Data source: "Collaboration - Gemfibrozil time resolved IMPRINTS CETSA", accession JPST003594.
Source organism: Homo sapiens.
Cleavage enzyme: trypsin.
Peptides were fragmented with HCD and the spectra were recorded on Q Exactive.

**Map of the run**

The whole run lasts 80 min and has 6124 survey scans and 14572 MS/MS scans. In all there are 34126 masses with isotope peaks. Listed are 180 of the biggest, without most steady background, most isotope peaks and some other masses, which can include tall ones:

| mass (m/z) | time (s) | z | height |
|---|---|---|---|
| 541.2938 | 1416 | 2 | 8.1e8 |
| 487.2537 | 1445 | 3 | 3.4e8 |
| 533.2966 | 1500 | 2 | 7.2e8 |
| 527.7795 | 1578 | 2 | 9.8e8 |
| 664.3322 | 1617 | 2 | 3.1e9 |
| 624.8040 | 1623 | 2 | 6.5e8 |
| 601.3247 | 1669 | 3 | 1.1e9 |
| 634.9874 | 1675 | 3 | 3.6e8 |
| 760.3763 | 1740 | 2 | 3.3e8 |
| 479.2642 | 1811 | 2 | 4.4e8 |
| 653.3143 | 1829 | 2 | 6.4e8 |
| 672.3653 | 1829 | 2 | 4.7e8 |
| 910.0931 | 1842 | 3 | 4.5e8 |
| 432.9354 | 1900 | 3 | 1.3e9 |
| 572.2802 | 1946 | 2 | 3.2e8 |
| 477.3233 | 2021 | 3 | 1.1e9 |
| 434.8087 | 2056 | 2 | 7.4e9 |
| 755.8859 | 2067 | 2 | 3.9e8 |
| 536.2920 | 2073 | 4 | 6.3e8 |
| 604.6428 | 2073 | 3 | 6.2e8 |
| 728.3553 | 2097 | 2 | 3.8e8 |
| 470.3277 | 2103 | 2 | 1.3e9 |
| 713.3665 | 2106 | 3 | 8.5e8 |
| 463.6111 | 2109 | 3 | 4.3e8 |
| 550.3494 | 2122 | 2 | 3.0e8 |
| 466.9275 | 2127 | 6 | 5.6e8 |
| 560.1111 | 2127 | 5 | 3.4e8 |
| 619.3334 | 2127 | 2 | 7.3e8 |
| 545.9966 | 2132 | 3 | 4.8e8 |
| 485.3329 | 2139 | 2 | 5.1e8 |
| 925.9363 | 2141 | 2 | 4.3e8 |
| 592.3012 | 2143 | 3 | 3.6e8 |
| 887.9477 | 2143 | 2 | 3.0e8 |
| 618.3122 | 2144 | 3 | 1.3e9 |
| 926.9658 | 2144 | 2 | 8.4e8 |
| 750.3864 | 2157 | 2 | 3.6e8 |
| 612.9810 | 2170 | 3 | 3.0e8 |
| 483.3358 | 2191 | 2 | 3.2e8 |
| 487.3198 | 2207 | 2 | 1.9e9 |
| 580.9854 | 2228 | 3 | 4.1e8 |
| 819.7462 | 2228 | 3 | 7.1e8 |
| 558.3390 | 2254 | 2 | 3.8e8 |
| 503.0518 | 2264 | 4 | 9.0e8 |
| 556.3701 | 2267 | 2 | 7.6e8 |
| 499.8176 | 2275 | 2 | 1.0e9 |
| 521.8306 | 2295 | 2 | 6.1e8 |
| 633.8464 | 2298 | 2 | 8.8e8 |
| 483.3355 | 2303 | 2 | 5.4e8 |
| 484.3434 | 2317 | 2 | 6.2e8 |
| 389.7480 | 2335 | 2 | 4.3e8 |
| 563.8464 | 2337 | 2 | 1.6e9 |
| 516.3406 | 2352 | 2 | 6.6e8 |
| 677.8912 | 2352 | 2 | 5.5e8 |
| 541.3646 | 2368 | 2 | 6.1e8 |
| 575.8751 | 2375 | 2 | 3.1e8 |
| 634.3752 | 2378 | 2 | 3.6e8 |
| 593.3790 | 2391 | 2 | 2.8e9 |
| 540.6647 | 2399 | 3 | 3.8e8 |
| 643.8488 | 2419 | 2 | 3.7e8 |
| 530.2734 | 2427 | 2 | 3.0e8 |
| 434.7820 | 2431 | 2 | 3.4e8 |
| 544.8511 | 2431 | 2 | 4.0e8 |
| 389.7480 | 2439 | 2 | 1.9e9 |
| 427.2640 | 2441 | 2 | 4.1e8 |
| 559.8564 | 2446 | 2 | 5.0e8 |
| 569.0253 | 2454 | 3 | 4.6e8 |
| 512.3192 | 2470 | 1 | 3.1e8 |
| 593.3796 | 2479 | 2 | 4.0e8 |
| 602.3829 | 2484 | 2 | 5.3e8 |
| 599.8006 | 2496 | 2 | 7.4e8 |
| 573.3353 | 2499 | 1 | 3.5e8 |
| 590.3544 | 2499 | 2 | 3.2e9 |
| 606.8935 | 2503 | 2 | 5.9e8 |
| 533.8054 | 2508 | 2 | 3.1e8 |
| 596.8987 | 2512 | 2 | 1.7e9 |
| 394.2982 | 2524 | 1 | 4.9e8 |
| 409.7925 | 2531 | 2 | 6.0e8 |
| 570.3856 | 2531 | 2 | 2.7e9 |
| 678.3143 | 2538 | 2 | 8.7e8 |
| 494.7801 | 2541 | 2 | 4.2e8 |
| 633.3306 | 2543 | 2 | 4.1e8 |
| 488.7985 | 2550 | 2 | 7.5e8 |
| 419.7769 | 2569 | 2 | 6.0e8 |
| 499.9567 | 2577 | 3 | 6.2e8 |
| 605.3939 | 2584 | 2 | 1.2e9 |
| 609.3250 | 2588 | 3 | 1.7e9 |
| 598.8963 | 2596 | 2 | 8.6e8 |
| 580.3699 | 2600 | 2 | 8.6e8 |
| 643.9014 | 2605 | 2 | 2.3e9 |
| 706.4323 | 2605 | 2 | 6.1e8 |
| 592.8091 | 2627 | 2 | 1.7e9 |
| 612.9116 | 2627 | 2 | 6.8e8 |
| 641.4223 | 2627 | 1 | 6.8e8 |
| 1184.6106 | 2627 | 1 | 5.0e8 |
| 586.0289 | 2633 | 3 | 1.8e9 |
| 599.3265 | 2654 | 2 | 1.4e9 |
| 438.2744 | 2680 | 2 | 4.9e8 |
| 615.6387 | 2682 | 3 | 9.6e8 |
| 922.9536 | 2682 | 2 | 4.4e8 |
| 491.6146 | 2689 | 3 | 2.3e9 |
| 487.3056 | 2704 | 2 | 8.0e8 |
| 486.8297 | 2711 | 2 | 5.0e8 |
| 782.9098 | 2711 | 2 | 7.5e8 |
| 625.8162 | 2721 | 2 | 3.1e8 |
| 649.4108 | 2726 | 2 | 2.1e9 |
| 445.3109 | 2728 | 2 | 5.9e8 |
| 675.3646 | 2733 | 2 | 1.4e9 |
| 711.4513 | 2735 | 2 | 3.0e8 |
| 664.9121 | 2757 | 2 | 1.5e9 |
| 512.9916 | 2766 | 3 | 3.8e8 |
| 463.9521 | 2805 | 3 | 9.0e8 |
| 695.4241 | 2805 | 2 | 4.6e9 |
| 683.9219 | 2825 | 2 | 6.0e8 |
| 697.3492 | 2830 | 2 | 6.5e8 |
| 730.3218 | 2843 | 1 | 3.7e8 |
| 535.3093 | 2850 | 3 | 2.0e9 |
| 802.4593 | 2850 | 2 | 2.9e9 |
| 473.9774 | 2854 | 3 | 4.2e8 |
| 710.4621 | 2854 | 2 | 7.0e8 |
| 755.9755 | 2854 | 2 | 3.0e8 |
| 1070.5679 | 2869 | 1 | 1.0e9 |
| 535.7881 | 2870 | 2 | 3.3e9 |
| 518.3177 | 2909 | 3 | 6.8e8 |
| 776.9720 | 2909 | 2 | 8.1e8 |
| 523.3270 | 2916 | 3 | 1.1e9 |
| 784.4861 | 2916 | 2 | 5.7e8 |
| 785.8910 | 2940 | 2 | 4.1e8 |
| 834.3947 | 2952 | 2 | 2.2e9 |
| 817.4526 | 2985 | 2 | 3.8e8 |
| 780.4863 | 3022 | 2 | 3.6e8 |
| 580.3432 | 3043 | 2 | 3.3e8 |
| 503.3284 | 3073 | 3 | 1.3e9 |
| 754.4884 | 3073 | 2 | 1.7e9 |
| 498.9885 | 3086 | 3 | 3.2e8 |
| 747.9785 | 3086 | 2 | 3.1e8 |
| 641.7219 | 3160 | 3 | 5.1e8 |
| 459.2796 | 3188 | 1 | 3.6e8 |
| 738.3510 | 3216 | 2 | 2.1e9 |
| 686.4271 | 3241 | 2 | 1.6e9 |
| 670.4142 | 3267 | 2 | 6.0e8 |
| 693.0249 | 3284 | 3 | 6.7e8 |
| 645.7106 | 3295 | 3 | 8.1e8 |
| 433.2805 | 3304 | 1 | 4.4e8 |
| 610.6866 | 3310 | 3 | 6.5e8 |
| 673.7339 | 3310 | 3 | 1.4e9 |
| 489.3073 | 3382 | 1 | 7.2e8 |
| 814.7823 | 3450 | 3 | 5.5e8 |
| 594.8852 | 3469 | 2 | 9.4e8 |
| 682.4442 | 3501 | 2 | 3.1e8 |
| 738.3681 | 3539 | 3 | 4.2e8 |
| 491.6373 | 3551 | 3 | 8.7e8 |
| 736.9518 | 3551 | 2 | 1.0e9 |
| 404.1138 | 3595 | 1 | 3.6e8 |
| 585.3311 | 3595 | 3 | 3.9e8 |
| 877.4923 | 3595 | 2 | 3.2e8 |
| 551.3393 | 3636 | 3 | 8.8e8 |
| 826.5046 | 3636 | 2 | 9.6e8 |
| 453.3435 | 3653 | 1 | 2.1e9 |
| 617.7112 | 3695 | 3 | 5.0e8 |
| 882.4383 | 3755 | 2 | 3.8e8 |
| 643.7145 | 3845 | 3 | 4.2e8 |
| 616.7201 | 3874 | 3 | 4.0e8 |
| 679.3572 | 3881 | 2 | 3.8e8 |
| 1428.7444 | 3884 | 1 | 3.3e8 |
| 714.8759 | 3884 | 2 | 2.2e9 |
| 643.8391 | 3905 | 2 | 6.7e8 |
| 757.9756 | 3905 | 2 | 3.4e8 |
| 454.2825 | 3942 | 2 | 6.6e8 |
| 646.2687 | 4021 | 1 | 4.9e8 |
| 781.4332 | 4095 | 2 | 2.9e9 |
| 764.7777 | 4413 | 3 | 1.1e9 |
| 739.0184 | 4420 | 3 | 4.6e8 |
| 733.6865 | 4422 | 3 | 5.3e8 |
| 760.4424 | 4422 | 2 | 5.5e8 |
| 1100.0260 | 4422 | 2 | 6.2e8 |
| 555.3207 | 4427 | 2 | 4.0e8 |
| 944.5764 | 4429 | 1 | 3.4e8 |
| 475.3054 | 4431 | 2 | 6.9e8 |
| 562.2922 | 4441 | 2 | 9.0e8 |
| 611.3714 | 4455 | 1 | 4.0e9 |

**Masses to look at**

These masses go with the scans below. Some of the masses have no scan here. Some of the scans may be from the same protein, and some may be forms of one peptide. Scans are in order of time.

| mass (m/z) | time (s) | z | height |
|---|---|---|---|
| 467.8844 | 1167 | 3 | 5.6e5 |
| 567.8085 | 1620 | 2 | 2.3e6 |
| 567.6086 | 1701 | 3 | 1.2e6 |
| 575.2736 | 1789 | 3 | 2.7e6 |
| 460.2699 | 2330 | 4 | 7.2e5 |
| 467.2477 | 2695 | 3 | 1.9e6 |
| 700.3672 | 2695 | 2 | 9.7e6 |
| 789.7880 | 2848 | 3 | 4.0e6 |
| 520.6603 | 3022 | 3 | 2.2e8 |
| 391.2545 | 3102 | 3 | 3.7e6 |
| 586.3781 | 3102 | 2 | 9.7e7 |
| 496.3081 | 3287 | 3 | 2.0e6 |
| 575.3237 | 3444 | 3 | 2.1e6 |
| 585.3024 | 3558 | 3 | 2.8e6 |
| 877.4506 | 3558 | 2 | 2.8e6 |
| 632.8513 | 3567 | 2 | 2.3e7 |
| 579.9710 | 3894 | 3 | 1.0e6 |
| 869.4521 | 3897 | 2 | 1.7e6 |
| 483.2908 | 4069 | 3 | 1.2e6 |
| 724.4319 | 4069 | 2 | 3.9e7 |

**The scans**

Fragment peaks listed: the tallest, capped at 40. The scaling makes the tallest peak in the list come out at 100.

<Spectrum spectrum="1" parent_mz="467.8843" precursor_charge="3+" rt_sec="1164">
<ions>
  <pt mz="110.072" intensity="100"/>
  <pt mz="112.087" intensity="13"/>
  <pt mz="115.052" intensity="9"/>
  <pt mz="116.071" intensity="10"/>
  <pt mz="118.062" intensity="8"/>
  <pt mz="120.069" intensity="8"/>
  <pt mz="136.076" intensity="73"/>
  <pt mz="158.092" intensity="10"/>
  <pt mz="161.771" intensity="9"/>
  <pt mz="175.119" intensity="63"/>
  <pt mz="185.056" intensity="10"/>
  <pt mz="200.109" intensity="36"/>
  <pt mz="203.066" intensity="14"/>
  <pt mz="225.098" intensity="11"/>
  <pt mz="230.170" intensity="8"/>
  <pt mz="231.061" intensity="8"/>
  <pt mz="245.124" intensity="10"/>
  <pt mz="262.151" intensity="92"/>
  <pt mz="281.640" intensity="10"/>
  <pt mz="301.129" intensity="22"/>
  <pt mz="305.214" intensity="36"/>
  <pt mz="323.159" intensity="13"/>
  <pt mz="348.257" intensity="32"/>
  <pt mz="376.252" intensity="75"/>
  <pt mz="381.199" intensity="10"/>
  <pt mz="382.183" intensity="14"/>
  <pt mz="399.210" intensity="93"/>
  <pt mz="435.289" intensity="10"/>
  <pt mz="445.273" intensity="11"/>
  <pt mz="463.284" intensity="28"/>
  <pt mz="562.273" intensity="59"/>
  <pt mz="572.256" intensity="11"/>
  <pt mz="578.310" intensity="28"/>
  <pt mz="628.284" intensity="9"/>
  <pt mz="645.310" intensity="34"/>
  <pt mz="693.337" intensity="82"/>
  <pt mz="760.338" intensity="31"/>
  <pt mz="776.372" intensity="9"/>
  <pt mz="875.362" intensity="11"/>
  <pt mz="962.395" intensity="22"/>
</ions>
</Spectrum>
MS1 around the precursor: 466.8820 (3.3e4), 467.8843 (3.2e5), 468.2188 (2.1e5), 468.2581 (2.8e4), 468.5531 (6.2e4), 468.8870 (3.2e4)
Ions assigned: y1 +R (175.119) | y2 +S (262.151) | y3 +H (399.210) | y3²⁺ (200.109) | y4 +Y (562.273) | y4²⁺ (281.640) | b1 +(+304.21)-A (376.252) | b2 +S (463.284) | b3 +N(+0.98) (578.310) | b4 +D (693.337) | y1-NH3 (158.092) | y2-NH3 (245.124) | y3-H2O (381.199) | y3-NH3 (382.183) | y5-CH4SO (645.310) | y6-CH4SO (760.338) | y7-CH4SO (875.362) | y8-CH4SO (962.395) | b2-H2O (445.273) | b5-CH4SO (776.372) | a1 (348.257) | a2 (435.289) | internal SN(+0.98)-H2O (185.056) | internal SN(+0.98) (203.066) | internal HS (225.098) | internal N(+0.98)D (231.061) | internal YH (301.129) | imm H (110.072) | imm R-NH3 (112.087) | imm Y (136.076) | intact tag (305.214)
Ranking:
1. (+304.21)-ASN(+0.98)DM(+15.99)YHSR | 0.99

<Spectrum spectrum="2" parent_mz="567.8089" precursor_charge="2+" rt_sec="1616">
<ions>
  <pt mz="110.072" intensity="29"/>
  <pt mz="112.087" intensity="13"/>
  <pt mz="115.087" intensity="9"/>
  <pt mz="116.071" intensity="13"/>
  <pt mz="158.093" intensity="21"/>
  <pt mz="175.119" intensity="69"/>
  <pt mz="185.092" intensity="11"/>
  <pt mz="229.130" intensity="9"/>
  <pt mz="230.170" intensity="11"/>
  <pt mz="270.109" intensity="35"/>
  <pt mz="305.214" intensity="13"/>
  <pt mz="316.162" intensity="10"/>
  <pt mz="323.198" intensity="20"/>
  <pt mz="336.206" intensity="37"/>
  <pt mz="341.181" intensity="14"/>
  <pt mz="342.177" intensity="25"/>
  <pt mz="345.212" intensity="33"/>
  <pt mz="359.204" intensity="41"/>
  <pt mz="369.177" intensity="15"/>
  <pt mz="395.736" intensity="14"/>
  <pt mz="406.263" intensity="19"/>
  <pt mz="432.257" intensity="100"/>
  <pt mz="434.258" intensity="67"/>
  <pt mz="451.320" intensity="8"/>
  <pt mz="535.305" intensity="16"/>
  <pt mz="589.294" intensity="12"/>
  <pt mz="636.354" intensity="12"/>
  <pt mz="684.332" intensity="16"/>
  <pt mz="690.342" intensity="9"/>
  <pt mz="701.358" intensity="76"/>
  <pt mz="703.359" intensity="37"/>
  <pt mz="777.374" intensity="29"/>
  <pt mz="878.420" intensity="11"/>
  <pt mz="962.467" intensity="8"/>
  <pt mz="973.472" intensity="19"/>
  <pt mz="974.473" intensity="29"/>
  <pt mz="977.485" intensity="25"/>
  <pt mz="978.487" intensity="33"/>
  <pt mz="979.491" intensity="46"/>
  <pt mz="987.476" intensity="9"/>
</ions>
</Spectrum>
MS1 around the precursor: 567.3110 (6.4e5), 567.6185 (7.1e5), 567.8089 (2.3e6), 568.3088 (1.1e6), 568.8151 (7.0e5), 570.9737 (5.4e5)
Ions assigned: y1 +R (175.119) | y4 +VSA (432.257) | y7 +PGD (701.358) | b1 +(+304.21)-E (434.258) | b4 +PGD (703.359) | y1-NH3 (158.093) | y2-NH3 (229.130) | y3-NH3 (316.162) | y7-NH3 (684.332) | y7-H2O²⁺ (342.177) | a1 (406.263) | internal PGD (270.109) | internal PGDV (369.177) | imm R-NH3 (112.087) | intact tag (305.214)
Ranking:
1. (+304.21)-EPGDVSAR | 0.90

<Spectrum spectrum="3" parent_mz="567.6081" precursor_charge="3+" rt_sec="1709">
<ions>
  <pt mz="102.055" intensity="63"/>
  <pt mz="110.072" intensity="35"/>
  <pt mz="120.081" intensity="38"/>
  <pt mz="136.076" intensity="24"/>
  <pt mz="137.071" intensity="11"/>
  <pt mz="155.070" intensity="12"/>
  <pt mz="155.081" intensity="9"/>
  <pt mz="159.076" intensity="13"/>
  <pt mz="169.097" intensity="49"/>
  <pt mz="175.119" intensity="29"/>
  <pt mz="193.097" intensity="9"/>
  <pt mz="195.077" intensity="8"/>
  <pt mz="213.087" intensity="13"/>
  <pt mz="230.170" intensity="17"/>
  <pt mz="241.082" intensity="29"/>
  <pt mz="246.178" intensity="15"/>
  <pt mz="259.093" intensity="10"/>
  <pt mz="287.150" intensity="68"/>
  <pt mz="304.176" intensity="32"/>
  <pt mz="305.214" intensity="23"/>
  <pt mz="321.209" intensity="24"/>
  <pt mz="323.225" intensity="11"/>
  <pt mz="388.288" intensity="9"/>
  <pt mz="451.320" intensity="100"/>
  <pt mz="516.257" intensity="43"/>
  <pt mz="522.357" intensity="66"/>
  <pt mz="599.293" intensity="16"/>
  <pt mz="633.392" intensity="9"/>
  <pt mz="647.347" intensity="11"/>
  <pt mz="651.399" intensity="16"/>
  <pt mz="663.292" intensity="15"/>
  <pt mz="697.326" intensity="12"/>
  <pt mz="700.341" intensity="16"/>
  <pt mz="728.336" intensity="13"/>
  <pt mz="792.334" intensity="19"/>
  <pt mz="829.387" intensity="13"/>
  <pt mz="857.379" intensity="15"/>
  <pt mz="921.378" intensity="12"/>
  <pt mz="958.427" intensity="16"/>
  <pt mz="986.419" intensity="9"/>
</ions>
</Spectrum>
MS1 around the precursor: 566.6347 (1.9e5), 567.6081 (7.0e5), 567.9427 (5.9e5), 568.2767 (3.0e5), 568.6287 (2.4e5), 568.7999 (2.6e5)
Ions assigned: y1 +K(+304.21) (451.320) | y2 +A (522.357) | y3 +E (651.399) | b2 +FR (304.176) | b4 +PD (516.257) | b5 +M(+15.99) (663.292) | b6 +E (792.334) | b7 +E (921.378) | y3-H2O (633.392) | b2-NH3 (287.150) | b5-CH4SO (599.293) | b6-CH4SO (728.336) | b7-CH4SO (857.379) | b8-CH4SO (986.419) | internal PD (213.087) | internal EE-H2O (241.082) | internal EE (259.093) | imm E (102.055) | imm F (120.081) | intact tag (305.214)
Ranking:
1. FRPDM(+15.99)EEEEAK(+304.21) | 0.99

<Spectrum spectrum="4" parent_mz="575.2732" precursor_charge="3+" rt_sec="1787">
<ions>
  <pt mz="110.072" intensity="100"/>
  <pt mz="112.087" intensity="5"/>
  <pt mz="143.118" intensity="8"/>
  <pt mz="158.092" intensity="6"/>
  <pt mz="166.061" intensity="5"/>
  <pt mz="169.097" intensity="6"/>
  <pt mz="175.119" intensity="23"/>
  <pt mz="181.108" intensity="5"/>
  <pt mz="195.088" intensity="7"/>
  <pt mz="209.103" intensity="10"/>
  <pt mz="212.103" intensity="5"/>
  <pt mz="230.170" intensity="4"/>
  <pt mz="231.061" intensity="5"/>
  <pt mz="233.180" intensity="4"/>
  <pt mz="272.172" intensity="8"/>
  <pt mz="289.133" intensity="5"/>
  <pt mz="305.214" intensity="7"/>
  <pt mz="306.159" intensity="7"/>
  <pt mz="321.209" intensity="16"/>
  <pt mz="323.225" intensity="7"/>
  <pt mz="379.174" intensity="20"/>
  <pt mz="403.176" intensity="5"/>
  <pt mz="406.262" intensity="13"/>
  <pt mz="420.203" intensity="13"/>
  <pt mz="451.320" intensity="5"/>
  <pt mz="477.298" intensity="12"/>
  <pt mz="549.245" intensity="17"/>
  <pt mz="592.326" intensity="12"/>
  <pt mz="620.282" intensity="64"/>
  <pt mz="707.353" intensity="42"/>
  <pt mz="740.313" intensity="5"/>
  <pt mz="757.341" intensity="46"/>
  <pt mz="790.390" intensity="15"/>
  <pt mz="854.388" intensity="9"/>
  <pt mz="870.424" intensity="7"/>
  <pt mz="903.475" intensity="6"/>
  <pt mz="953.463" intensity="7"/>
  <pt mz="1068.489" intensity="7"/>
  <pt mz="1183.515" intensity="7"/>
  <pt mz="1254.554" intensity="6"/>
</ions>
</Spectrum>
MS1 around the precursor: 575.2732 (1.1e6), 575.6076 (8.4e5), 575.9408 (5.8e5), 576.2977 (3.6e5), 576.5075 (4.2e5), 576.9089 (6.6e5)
Ions assigned: y1 +R (175.119) | y2 +M (306.159) | y3 +N (420.203) | y4 +E (549.245) | y5 +A (620.282) | y6 +H (757.341) | y6²⁺ (379.174) | y7 +I (870.424) | b1 +(+304.21)-T (406.262) | b2 +A (477.298) | b3 +N(+0.98) (592.326) | b4 +D (707.353) | b5 +M(+15.99) (854.388) | y1-NH3 (158.092) | y2-NH3 (289.133) | y3-NH3 (403.176) | y6-NH3 (740.313) | y8-CH4SO (953.463) | y9-CH4SO (1068.489) | y10-CH4SO (1183.515) | y11-CH4SO (1254.554) | b5-CH4SO (790.390) | b6-CH4SO (903.475) | internal HA-CO (181.108) | internal HA (209.103) | internal N(+0.98)D (231.061) | imm H (110.072) | imm R-NH3 (112.087) | intact tag (305.214)
Ranking:
1. (+304.21)-TAN(+0.98)DM(+15.99)IHAENMR | 0.99

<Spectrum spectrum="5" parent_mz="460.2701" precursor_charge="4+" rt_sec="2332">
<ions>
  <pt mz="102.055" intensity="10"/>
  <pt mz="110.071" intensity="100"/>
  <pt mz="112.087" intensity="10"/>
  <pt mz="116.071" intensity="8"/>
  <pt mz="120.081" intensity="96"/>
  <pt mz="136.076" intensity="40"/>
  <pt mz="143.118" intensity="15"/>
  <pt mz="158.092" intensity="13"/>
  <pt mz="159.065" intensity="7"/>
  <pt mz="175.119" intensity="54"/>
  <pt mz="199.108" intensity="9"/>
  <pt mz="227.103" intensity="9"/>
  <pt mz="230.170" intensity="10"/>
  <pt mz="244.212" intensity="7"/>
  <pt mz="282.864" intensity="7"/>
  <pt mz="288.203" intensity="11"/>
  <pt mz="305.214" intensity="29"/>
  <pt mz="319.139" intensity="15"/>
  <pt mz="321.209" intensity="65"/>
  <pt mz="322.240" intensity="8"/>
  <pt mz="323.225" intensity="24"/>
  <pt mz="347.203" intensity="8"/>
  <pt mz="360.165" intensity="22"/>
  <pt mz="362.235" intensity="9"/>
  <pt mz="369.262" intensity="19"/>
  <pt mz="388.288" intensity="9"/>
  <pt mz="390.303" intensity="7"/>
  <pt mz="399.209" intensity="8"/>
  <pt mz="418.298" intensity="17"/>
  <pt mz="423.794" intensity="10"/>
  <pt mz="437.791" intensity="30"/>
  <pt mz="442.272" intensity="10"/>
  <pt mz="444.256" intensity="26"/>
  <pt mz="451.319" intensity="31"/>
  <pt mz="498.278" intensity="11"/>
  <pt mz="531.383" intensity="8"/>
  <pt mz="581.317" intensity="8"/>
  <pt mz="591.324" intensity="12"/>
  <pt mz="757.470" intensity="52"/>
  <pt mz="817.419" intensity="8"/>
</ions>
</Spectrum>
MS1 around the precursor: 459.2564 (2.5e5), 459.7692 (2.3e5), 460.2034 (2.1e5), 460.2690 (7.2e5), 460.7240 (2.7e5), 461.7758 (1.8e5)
Ions assigned: y1 +R (175.119) | y3 +AT (347.203) | y4 +P (444.256) | y5 +F (591.324) | y7 +PE (817.419) | b1²⁺ +(+304.21)-K(+304.21) (369.262) | b2²⁺ +H (437.791) | y1-NH3 (158.092) | internal PE-CO (199.108) | internal PE (227.103) | imm E (102.055) | imm H (110.071) | imm R-NH3 (112.087) | imm F (120.081) | intact tag (305.214)
Ranking:
1. (+304.21)-K(+304.21)HFPEFPATR | 0.99

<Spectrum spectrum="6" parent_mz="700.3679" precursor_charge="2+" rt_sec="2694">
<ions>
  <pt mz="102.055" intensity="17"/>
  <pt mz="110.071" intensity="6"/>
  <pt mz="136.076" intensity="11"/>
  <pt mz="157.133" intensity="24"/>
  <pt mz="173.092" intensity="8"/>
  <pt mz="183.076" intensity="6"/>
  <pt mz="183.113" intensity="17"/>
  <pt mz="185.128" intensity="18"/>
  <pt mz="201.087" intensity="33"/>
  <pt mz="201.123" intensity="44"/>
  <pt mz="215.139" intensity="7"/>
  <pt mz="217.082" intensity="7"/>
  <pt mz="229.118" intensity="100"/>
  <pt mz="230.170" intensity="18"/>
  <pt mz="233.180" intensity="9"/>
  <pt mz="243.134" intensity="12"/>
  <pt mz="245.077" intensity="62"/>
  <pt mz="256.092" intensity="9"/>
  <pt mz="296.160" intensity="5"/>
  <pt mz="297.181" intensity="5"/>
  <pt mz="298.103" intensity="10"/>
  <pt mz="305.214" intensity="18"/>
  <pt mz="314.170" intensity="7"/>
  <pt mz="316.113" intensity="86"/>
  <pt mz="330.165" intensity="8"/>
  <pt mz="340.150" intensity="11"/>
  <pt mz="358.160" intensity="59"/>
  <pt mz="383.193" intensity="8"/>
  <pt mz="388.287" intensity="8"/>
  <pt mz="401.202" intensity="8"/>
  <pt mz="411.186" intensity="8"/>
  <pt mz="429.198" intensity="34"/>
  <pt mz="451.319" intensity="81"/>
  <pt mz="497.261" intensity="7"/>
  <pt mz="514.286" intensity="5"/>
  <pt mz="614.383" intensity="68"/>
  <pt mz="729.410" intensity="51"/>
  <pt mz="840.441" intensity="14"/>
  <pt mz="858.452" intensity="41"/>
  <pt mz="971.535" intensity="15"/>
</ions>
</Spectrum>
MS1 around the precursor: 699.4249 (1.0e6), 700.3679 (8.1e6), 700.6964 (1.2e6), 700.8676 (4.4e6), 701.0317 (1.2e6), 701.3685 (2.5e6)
Ions assigned: y1 +K(+304.21) (451.319) | y2 +Y (614.383) | y3 +D (729.410) | y4 +E (858.452) | y5 +L (971.535) | b2 +LD (229.118) | b3 +E (358.160) | b4 +A (429.198) | y4-H2O (840.441) | b3-H2O (340.150) | b4-H2O (411.186) | a2 (201.123) | a3 (330.165) | a4 (401.202) | internal AL-CO (157.133) | internal EA-CO (173.092) | internal EA-H2O (183.076) | internal AL (185.128) | internal EA (201.087) | internal LE-CO (215.139) | internal DE-CO (217.082) | internal LE (243.134) | internal DE (245.077) | internal EAL-H2O (296.160) | internal DEA-H2O (298.103) | internal EAL (314.170) | internal DEA (316.113) | imm E (102.055) | imm Y (136.076) | intact tag (305.214)
Ranking:
1. LDEALEDYK(+304.21) | 0.99

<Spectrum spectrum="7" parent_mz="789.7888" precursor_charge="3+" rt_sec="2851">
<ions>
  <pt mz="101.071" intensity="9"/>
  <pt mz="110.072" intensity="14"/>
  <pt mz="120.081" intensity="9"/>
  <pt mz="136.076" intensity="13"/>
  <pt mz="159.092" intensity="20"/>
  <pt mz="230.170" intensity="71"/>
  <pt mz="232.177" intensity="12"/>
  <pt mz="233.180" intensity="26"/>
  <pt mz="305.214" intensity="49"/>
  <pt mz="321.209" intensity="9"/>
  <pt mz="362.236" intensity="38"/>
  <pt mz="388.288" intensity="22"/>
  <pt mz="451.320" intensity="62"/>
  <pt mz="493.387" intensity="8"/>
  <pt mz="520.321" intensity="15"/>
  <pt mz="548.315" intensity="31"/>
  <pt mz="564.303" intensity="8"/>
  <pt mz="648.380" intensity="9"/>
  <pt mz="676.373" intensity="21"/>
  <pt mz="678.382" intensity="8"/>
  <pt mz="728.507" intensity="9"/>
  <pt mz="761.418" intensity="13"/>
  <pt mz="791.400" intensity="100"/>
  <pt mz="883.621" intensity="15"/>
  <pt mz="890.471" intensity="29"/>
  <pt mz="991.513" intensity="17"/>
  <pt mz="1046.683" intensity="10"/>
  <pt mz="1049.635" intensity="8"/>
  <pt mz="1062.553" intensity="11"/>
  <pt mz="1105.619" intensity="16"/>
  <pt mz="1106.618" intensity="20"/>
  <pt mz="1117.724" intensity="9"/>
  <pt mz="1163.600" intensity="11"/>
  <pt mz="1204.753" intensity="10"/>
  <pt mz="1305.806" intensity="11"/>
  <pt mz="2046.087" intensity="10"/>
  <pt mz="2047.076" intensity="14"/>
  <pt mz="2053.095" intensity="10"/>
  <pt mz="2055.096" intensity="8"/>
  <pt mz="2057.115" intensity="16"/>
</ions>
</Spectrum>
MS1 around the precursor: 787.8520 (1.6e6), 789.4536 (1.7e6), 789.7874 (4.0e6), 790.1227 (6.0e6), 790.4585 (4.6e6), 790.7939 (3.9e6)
Ions assigned: y1 +K(+304.21) (451.320) | y2 +K(+304.21) (883.621) | y3 +Y (1046.683) | y4 +A (1117.724) | y5 +S (1204.753) | y6 +T (1305.806) | b1 +(+304.21)-G (362.236) | b2 +W (548.315) | b3 +Q (676.373) | b4 +D (791.400) | b5 +V (890.471) | b6 +T (991.513) | b7 +A (1062.553) | b8 +T (1163.600) | a2 (520.321) | a3 (648.380) | imm Q (101.071) | imm Y (136.076) | imm W (159.092) | intact tag (305.214)
Ranking:
1. (+304.21)-GWQDVTATSAYK(+304.21)K(+304.21) | 0.99

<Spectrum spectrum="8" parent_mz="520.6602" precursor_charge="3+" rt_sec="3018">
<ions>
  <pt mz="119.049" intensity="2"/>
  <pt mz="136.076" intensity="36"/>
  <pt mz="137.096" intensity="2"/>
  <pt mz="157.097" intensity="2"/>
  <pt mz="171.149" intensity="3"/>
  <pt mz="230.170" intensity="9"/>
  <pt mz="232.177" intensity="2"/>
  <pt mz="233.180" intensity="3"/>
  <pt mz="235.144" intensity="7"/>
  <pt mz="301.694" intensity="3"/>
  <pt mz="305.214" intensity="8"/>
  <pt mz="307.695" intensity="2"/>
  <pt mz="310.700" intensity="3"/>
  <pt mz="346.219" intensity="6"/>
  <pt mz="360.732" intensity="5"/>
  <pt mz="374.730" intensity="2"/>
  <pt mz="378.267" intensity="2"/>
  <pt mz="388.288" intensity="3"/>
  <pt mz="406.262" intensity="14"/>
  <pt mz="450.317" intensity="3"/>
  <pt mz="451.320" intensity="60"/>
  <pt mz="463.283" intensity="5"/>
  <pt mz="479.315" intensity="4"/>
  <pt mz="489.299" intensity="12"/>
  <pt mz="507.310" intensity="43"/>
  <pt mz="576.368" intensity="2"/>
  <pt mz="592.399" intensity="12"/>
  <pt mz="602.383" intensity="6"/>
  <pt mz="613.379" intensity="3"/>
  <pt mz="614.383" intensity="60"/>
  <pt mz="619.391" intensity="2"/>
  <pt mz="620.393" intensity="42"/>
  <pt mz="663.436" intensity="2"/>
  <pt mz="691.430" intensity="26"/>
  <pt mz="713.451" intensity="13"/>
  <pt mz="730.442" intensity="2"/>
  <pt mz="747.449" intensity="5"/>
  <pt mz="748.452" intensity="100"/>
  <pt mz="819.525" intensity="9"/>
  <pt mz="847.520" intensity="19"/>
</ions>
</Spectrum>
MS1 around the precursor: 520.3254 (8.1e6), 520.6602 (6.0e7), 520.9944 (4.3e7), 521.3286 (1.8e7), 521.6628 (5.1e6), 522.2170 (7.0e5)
Ions assigned: y1 +K(+304.21) (451.320) | y2 +Y (614.383) | y2²⁺ (307.695) | y3 +V (713.451) | b1 +(+304.21)-T (406.262) | b2 +T (507.310) | b3 +I (620.393) | b4 +A (691.430) | b5 +G (748.452) | b6 +V (847.520) | b2-H2O (489.299) | b3-H2O (602.383) | b5-H2O (730.442) | a1 (378.267) | a2 (479.315) | a3 (592.399) | a4 (663.436) | a6 (819.525) | internal GV (157.097) | imm Y (136.076) | intact tag (305.214)
Ranking:
1. (+304.21)-TTIAGVVYK(+304.21) | 0.99

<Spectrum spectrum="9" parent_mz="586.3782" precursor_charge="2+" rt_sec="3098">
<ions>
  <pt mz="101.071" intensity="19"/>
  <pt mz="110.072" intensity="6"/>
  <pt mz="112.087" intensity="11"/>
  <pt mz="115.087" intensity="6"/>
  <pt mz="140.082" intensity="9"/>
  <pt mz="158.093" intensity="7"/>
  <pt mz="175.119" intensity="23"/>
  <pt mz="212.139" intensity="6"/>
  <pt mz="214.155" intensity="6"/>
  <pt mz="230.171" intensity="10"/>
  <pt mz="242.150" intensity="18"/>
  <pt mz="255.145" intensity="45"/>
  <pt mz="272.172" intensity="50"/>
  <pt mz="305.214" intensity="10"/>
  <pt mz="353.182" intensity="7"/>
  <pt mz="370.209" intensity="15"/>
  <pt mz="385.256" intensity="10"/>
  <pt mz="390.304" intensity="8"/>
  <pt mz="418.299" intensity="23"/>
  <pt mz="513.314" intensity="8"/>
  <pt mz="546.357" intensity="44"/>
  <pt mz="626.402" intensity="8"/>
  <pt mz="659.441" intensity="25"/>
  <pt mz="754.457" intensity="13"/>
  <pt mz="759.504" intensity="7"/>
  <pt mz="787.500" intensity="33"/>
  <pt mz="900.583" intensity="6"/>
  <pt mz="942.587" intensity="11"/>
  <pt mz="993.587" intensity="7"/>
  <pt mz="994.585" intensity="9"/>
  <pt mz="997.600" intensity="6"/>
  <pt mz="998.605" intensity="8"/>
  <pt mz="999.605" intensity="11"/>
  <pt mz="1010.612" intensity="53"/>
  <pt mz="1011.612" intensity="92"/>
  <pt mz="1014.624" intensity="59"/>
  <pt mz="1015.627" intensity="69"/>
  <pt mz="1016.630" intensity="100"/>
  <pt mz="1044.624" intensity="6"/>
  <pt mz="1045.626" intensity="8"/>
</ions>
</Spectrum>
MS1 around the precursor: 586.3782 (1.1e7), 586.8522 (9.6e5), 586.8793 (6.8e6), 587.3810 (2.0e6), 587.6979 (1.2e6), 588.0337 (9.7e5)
Ions assigned: y1 +R (175.119) | y2 +P (272.172) | y3 +I (385.256) | y4 +Q (513.314) | y5 +L (626.402) | y6 +Q (754.457) | b1 +(+304.21)-L (418.299) | b2 +Q (546.357) | b3 +L (659.441) | b4 +Q (787.500) | b5 +I (900.583) | y1-NH3 (158.093) | y2-NH3 (255.145) | a1 (390.304) | a4 (759.504) | internal QLQ (370.209) | imm Q (101.071) | imm R-NH3 (112.087) | intact tag (305.214)
Ranking:
1. (+304.21)-LQLQIPR | 0.98

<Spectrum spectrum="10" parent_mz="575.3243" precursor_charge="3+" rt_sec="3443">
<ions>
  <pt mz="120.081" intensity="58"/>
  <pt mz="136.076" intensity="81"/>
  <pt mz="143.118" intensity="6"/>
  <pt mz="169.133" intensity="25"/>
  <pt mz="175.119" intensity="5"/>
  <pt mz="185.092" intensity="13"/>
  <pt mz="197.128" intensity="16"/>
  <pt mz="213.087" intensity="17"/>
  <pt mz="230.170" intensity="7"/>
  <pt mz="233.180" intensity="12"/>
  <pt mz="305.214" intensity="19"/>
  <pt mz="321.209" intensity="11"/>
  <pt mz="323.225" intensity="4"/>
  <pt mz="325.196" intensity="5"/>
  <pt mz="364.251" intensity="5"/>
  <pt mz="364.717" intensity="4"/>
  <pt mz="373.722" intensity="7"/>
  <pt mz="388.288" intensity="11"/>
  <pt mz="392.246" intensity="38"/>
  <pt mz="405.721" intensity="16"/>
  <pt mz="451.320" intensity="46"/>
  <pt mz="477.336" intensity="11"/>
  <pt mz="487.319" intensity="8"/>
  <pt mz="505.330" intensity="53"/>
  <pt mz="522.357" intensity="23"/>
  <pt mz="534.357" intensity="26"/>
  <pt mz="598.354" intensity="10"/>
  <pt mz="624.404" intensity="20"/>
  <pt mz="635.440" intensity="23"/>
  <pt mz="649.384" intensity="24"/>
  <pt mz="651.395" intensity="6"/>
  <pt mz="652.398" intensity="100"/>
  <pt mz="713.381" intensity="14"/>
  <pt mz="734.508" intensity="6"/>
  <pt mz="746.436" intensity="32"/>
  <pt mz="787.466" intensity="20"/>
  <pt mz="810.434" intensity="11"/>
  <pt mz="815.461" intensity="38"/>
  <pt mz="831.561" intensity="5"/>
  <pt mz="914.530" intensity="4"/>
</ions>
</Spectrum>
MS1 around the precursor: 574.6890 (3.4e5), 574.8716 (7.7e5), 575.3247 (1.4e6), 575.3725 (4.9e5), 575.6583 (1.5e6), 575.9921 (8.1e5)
Ions assigned: y1 +K(+304.21) (451.320) | y2 +M(+15.99) (598.354) | y3 +D (713.381) | y4 +P (810.434) | y4²⁺ (405.721) | b1 +(+304.21)-S (392.246) | b2 +I (505.330) | b3 +F (652.398) | b4 +Y (815.461) | b5 +V (914.530) | y2-CH4SO (534.357) | y3-CH4SO (649.384) | y4-CH4SO (746.436) | y4-CH4SO²⁺ (373.722) | b2-H2O (487.319) | a1 (364.251) | a2 (477.336) | a3 (624.404) | a4 (787.466) | internal VP-CO (169.133) | internal PD-CO (185.092) | internal VP (197.128) | internal PD (213.087) | imm F (120.081) | imm Y (136.076) | intact tag (305.214)
Ranking:
1. (+304.21)-SIFYVPDM(+15.99)K(+304.21) | 0.99

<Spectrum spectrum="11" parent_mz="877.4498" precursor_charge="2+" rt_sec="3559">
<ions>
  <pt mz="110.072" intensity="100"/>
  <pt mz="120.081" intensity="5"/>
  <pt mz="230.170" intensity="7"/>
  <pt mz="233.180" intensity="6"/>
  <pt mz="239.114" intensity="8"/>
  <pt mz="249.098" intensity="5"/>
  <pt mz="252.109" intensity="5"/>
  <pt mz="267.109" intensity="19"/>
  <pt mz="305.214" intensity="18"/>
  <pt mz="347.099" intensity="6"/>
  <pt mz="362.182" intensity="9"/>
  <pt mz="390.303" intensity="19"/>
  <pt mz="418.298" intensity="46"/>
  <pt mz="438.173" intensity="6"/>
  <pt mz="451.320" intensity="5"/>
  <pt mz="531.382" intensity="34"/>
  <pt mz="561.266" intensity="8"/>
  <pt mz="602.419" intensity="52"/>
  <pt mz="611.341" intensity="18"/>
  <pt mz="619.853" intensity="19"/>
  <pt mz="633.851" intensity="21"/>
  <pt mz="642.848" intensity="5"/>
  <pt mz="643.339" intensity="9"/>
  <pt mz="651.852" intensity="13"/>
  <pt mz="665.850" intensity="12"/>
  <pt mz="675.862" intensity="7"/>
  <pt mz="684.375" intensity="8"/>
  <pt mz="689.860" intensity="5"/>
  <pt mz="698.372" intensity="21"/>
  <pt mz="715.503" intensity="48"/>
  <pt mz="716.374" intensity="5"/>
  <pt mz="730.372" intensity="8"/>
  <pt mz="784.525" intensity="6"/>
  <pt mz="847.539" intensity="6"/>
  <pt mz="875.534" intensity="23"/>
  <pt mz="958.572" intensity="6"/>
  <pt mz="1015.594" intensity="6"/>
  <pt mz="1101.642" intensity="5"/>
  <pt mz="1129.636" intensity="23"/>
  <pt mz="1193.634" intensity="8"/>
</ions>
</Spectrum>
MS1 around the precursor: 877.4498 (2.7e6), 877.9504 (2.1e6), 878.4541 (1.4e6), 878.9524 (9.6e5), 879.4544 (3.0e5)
Ions assigned: y4 (561.266) | b1 +(+304.21)-I (418.298) | b2 +L (531.382) | b3 +A (602.419) | b4 +L (715.503) | b5 +C(+57.02) (875.534) | b8 +M(+15.99)GN (1193.634) | b9²⁺ +H (665.850) | b10²⁺ +E (730.372) | b6-CH4SO (958.572) | b7-CH4SO (1015.594) | b8-CH4SO (1129.636) | a1 (390.303) | a5 (847.539) | internal HE-CO (239.114) | internal HE-H2O (249.098) | internal NH (252.109) | internal HE (267.109) | internal GNHE (438.173) | imm H (110.072) | intact tag (305.214)
Ranking:
1. (+304.21)-ILALC(+57.02)M(+15.99)GNHELY | 0.99

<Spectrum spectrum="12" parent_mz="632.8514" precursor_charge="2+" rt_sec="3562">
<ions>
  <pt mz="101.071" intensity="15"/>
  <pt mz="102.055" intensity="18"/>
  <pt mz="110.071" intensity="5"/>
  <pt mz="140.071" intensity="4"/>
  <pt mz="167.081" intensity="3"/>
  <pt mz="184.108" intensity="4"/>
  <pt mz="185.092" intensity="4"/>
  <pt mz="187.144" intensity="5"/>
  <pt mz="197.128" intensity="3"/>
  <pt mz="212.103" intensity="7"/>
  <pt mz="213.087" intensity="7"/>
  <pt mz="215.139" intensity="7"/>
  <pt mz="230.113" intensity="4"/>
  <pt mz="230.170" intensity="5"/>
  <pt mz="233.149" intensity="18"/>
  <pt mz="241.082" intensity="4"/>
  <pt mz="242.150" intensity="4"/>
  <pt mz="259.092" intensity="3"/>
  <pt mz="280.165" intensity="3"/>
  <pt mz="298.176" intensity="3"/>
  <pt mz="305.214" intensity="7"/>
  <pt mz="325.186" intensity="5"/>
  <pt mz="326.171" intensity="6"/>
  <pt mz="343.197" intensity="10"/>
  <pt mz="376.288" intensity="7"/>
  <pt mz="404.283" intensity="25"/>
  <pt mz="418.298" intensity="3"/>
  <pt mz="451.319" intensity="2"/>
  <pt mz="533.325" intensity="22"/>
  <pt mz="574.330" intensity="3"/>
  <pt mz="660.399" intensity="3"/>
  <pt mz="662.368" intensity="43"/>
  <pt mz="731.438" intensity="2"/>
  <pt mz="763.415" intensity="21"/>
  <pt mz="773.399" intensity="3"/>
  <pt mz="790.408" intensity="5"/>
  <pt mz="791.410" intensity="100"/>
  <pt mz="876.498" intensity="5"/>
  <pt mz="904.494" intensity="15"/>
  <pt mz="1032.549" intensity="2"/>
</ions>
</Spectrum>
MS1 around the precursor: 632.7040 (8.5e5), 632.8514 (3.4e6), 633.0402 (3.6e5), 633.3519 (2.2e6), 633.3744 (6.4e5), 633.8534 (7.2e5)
Ions assigned: y2 +TL (233.149) | b1 +(+304.21)-V (404.283) | b2 +E (533.325) | b3 +E (662.368) | b4 +E (791.410) | b5 +I (904.494) | b6 +Q (1032.549) | y2-H2O (215.139) | y3-H2O (343.197) | b4-H2O (773.399) | a1 (376.288) | a4 (763.415) | a5 (876.498) | internal QT-H2O (212.103) | internal QT (230.113) | internal EE-H2O (241.082) | internal IQ (242.150) | internal EE (259.092) | imm Q (101.071) | imm E (102.055) | intact tag (305.214)
Ranking:
1. (+304.21)-VEEEIQTL | 0.99

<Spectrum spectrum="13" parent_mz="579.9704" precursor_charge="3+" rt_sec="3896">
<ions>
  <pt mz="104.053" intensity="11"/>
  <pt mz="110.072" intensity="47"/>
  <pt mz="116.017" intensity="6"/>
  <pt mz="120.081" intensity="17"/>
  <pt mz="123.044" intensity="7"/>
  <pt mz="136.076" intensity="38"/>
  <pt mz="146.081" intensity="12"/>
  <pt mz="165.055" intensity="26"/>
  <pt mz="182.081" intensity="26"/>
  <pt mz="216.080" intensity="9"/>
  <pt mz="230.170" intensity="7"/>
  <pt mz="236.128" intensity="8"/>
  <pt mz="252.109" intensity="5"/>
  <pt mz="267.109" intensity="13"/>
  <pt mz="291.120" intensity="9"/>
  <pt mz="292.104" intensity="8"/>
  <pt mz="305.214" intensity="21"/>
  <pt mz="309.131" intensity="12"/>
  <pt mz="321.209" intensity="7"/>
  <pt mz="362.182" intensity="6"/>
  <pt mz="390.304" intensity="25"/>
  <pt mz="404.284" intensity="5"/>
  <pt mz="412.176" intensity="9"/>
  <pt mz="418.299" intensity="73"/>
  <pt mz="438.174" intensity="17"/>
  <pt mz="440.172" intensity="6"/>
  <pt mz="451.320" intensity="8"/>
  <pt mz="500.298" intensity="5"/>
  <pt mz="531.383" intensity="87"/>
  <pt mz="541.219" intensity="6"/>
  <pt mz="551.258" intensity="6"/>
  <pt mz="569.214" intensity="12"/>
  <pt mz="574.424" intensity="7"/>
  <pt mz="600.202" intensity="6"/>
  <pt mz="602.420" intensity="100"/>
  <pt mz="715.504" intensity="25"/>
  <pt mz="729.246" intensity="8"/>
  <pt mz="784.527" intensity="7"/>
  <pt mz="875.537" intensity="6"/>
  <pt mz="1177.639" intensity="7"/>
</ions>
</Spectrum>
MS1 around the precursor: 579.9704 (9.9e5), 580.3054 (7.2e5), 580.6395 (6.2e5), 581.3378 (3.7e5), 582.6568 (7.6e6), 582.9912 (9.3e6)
Relative to scan 11, this peptide measures about 16.00 Da lighter. Shared peaks include scan 11's b1, b2, b3, b4 and b5. Moved by the same mass: scan 11's b8 to 1177.639.
Ions assigned: y1 +Y (182.081) | b1 +(+304.21)-I (418.299) | b2 +L (531.383) | b3 +A (602.420) | b4 +L (715.504) | b5 +C(+57.02) (875.537) | b8 +MGN (1177.639) | a1 (390.304) | a3 (574.424) | internal NH (252.109) | internal HE (267.109) | internal GNH (309.131) | internal GNHE (438.174) | internal MGNH (440.172) | imm M (104.053) | imm H (110.072) | imm Y (136.076) | intact tag (305.214)
Ranking:
1. (+304.21)-ILALC(+57.02)MGNHELY | 0.99

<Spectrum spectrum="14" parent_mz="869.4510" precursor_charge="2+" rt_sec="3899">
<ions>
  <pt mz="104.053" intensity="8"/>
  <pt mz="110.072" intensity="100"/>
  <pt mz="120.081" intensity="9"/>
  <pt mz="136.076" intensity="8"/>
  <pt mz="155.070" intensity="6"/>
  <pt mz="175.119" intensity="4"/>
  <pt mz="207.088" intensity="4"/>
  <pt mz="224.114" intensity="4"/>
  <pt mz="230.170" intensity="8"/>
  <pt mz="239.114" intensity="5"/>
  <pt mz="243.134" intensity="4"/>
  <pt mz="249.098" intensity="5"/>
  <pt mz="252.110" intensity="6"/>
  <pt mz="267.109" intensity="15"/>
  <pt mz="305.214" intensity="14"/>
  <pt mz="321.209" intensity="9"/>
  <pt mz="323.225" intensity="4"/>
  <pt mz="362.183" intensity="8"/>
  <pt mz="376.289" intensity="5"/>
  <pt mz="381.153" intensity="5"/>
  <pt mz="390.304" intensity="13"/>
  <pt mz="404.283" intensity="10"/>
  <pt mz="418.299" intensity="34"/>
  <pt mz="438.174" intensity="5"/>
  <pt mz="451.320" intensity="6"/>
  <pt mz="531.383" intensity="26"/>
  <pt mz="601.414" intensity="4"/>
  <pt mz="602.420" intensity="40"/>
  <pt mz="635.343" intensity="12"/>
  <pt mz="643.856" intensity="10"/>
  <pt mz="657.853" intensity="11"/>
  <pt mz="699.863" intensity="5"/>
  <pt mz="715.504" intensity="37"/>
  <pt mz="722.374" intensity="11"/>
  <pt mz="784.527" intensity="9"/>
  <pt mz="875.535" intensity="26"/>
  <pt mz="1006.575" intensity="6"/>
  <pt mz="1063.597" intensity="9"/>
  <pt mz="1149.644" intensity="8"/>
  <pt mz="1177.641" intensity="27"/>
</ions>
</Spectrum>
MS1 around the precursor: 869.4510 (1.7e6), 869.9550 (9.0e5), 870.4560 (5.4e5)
Same neutral mass as scan 13, at another charge and at about the same time. Shared peaks include scan 13's b1, b2, b3, b4, b5 and b8.
Ions assigned: b1 +(+304.21)-I (418.299) | b2 +L (531.383) | b3 +A (602.420) | b4 +L (715.504) | b5 +C(+57.02) (875.535) | b6 +M (1006.575) | b7 +G (1063.597) | b8 +N (1177.641) | b9²⁺ +H (657.853) | b10²⁺ +E (722.374) | a1 (390.304) | a8 (1149.644) | internal NH-CO (224.114) | internal HE-CO (239.114) | internal EL (243.134) | internal HE-H2O (249.098) | internal NH (252.110) | internal HE (267.109) | internal NHE (381.153) | internal GNHE (438.174) | imm M (104.053) | imm H (110.072) | imm Y (136.076) | intact tag (305.214)
Ranking:
1. (+304.21)-ILALC(+57.02)MGNHELY | 0.99

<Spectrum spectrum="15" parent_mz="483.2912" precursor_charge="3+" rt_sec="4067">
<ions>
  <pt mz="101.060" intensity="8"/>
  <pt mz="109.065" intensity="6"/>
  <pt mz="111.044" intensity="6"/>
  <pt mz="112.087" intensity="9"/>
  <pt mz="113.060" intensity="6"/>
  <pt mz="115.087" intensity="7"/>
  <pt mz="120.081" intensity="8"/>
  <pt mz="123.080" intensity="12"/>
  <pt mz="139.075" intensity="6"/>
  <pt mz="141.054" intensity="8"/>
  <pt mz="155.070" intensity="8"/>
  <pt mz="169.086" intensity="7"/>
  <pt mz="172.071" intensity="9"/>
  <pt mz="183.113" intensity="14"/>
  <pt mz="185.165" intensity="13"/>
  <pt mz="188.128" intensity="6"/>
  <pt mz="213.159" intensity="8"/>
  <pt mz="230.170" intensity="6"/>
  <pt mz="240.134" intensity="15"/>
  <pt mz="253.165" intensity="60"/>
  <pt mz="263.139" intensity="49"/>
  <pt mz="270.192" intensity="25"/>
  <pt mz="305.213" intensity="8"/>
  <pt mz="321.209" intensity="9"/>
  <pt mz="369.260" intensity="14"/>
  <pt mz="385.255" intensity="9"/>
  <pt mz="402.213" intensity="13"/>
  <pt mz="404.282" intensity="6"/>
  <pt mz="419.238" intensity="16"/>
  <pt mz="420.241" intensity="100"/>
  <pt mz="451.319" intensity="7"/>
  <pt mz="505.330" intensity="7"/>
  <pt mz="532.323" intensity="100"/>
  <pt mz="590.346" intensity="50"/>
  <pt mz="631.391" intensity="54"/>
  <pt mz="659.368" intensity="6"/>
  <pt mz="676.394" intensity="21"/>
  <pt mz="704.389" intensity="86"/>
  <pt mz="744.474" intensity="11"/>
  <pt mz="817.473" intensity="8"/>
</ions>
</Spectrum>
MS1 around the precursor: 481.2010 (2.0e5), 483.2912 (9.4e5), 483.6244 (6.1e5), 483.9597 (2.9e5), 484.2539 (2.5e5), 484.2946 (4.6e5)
Ions assigned: y2 +PF (263.139) | y3 +R (419.238) | y4 +L (532.323) | y5 +V (631.391) | y6 +L (744.474) | b1 +(+304.21)-D (420.241) | b3 +LG (590.346) | b4 +N (704.389) | b5 +L (817.473) | y3-NH3 (402.213) | a2 (505.330) | a4 (676.394) | internal GN (172.071) | internal LV-CO (185.165) | internal LV (213.159) | internal LR (270.192) | internal VLR (369.260) | imm R-NH3 (112.087) | imm F (120.081) | intact tag (305.213)
Ranking:
1. (+304.21)-DLGNLVLRPF | 0.99

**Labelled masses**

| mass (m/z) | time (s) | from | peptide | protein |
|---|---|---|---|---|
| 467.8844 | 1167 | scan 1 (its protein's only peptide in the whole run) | (+304.21)-ASN(+0.98)DM(+15.99)YHSR | CST3 (rests on one peptide) |
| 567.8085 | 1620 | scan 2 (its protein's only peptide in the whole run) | (+304.21)-EPGDVSAR | IQCJ-SCHIP1 (or a close relative) (rests on one peptide) |
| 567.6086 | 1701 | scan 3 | FRPDM(+15.99)EEEEAK(+304.21) | PSMB7 |
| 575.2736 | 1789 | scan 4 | (+304.21)-TAN(+0.98)DM(+15.99)IHAENMR | MSN |
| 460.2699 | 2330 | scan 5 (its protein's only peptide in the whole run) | (+304.21)-K(+304.21)HFPEFPATR | CCDC50 (rests on one peptide) |
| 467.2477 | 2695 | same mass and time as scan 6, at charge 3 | LDEALEDYK(+304.21) | TTC1 |
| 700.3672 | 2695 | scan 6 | LDEALEDYK(+304.21) | TTC1 |
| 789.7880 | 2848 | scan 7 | (+304.21)-GWQDVTATSAYK(+304.21)K(+304.21) | TPD52 |
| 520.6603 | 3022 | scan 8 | (+304.21)-TTIAGVVYK(+304.21) | PSMB7 |
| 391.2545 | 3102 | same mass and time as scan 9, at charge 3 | (+304.21)-LQLQIPR | PSME1 (or a close relative) |
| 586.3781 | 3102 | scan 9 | (+304.21)-LQLQIPR | PSME1 (or a close relative) |
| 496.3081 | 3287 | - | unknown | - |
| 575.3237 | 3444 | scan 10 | (+304.21)-SIFYVPDM(+15.99)K(+304.21) | TRAP1 |
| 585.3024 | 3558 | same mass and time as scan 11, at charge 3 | (+304.21)-ILALC(+57.02)M(+15.99)GNHELY | MSN (or a close relative) |
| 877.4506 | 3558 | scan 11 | (+304.21)-ILALC(+57.02)M(+15.99)GNHELY | MSN (or a close relative) |
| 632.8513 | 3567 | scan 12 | (+304.21)-VEEEIQTL | TPD52 |
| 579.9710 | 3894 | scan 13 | (+304.21)-ILALC(+57.02)MGNHELY | MSN (or a close relative) |
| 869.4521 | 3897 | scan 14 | (+304.21)-ILALC(+57.02)MGNHELY | MSN (or a close relative) |
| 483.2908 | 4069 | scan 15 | (+304.21)-DLGNLVLRPF | TTC1 |
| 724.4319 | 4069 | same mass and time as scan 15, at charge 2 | (+304.21)-DLGNLVLRPF | TTC1 |

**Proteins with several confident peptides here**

- Scans 3 and 8: 2 peptides of Proteasome subunit beta type-7 (PSMB7, Q99436). These scans cover residues 44-52 and 185-195 of its 277 residues.
- Scans 4, 11, 13 and 14: 2 peptides of Moesin (MSN, P26038). These scans cover residues 280-291 and 539-550 of its 577 residues. 1 of the peptides could also come from a close relative.
- Scans 6 and 15: 2 peptides of Tetratricopeptide repeat protein 1 (TTC1, Q99614). These scans cover residues 205-213 and 253-262 of its 292 residues.
- Scans 7 and 12: 2 peptides of Tumor protein D52 (TPD52, P55327). These scans cover residues 86-93 and 126-138 of its 224 residues.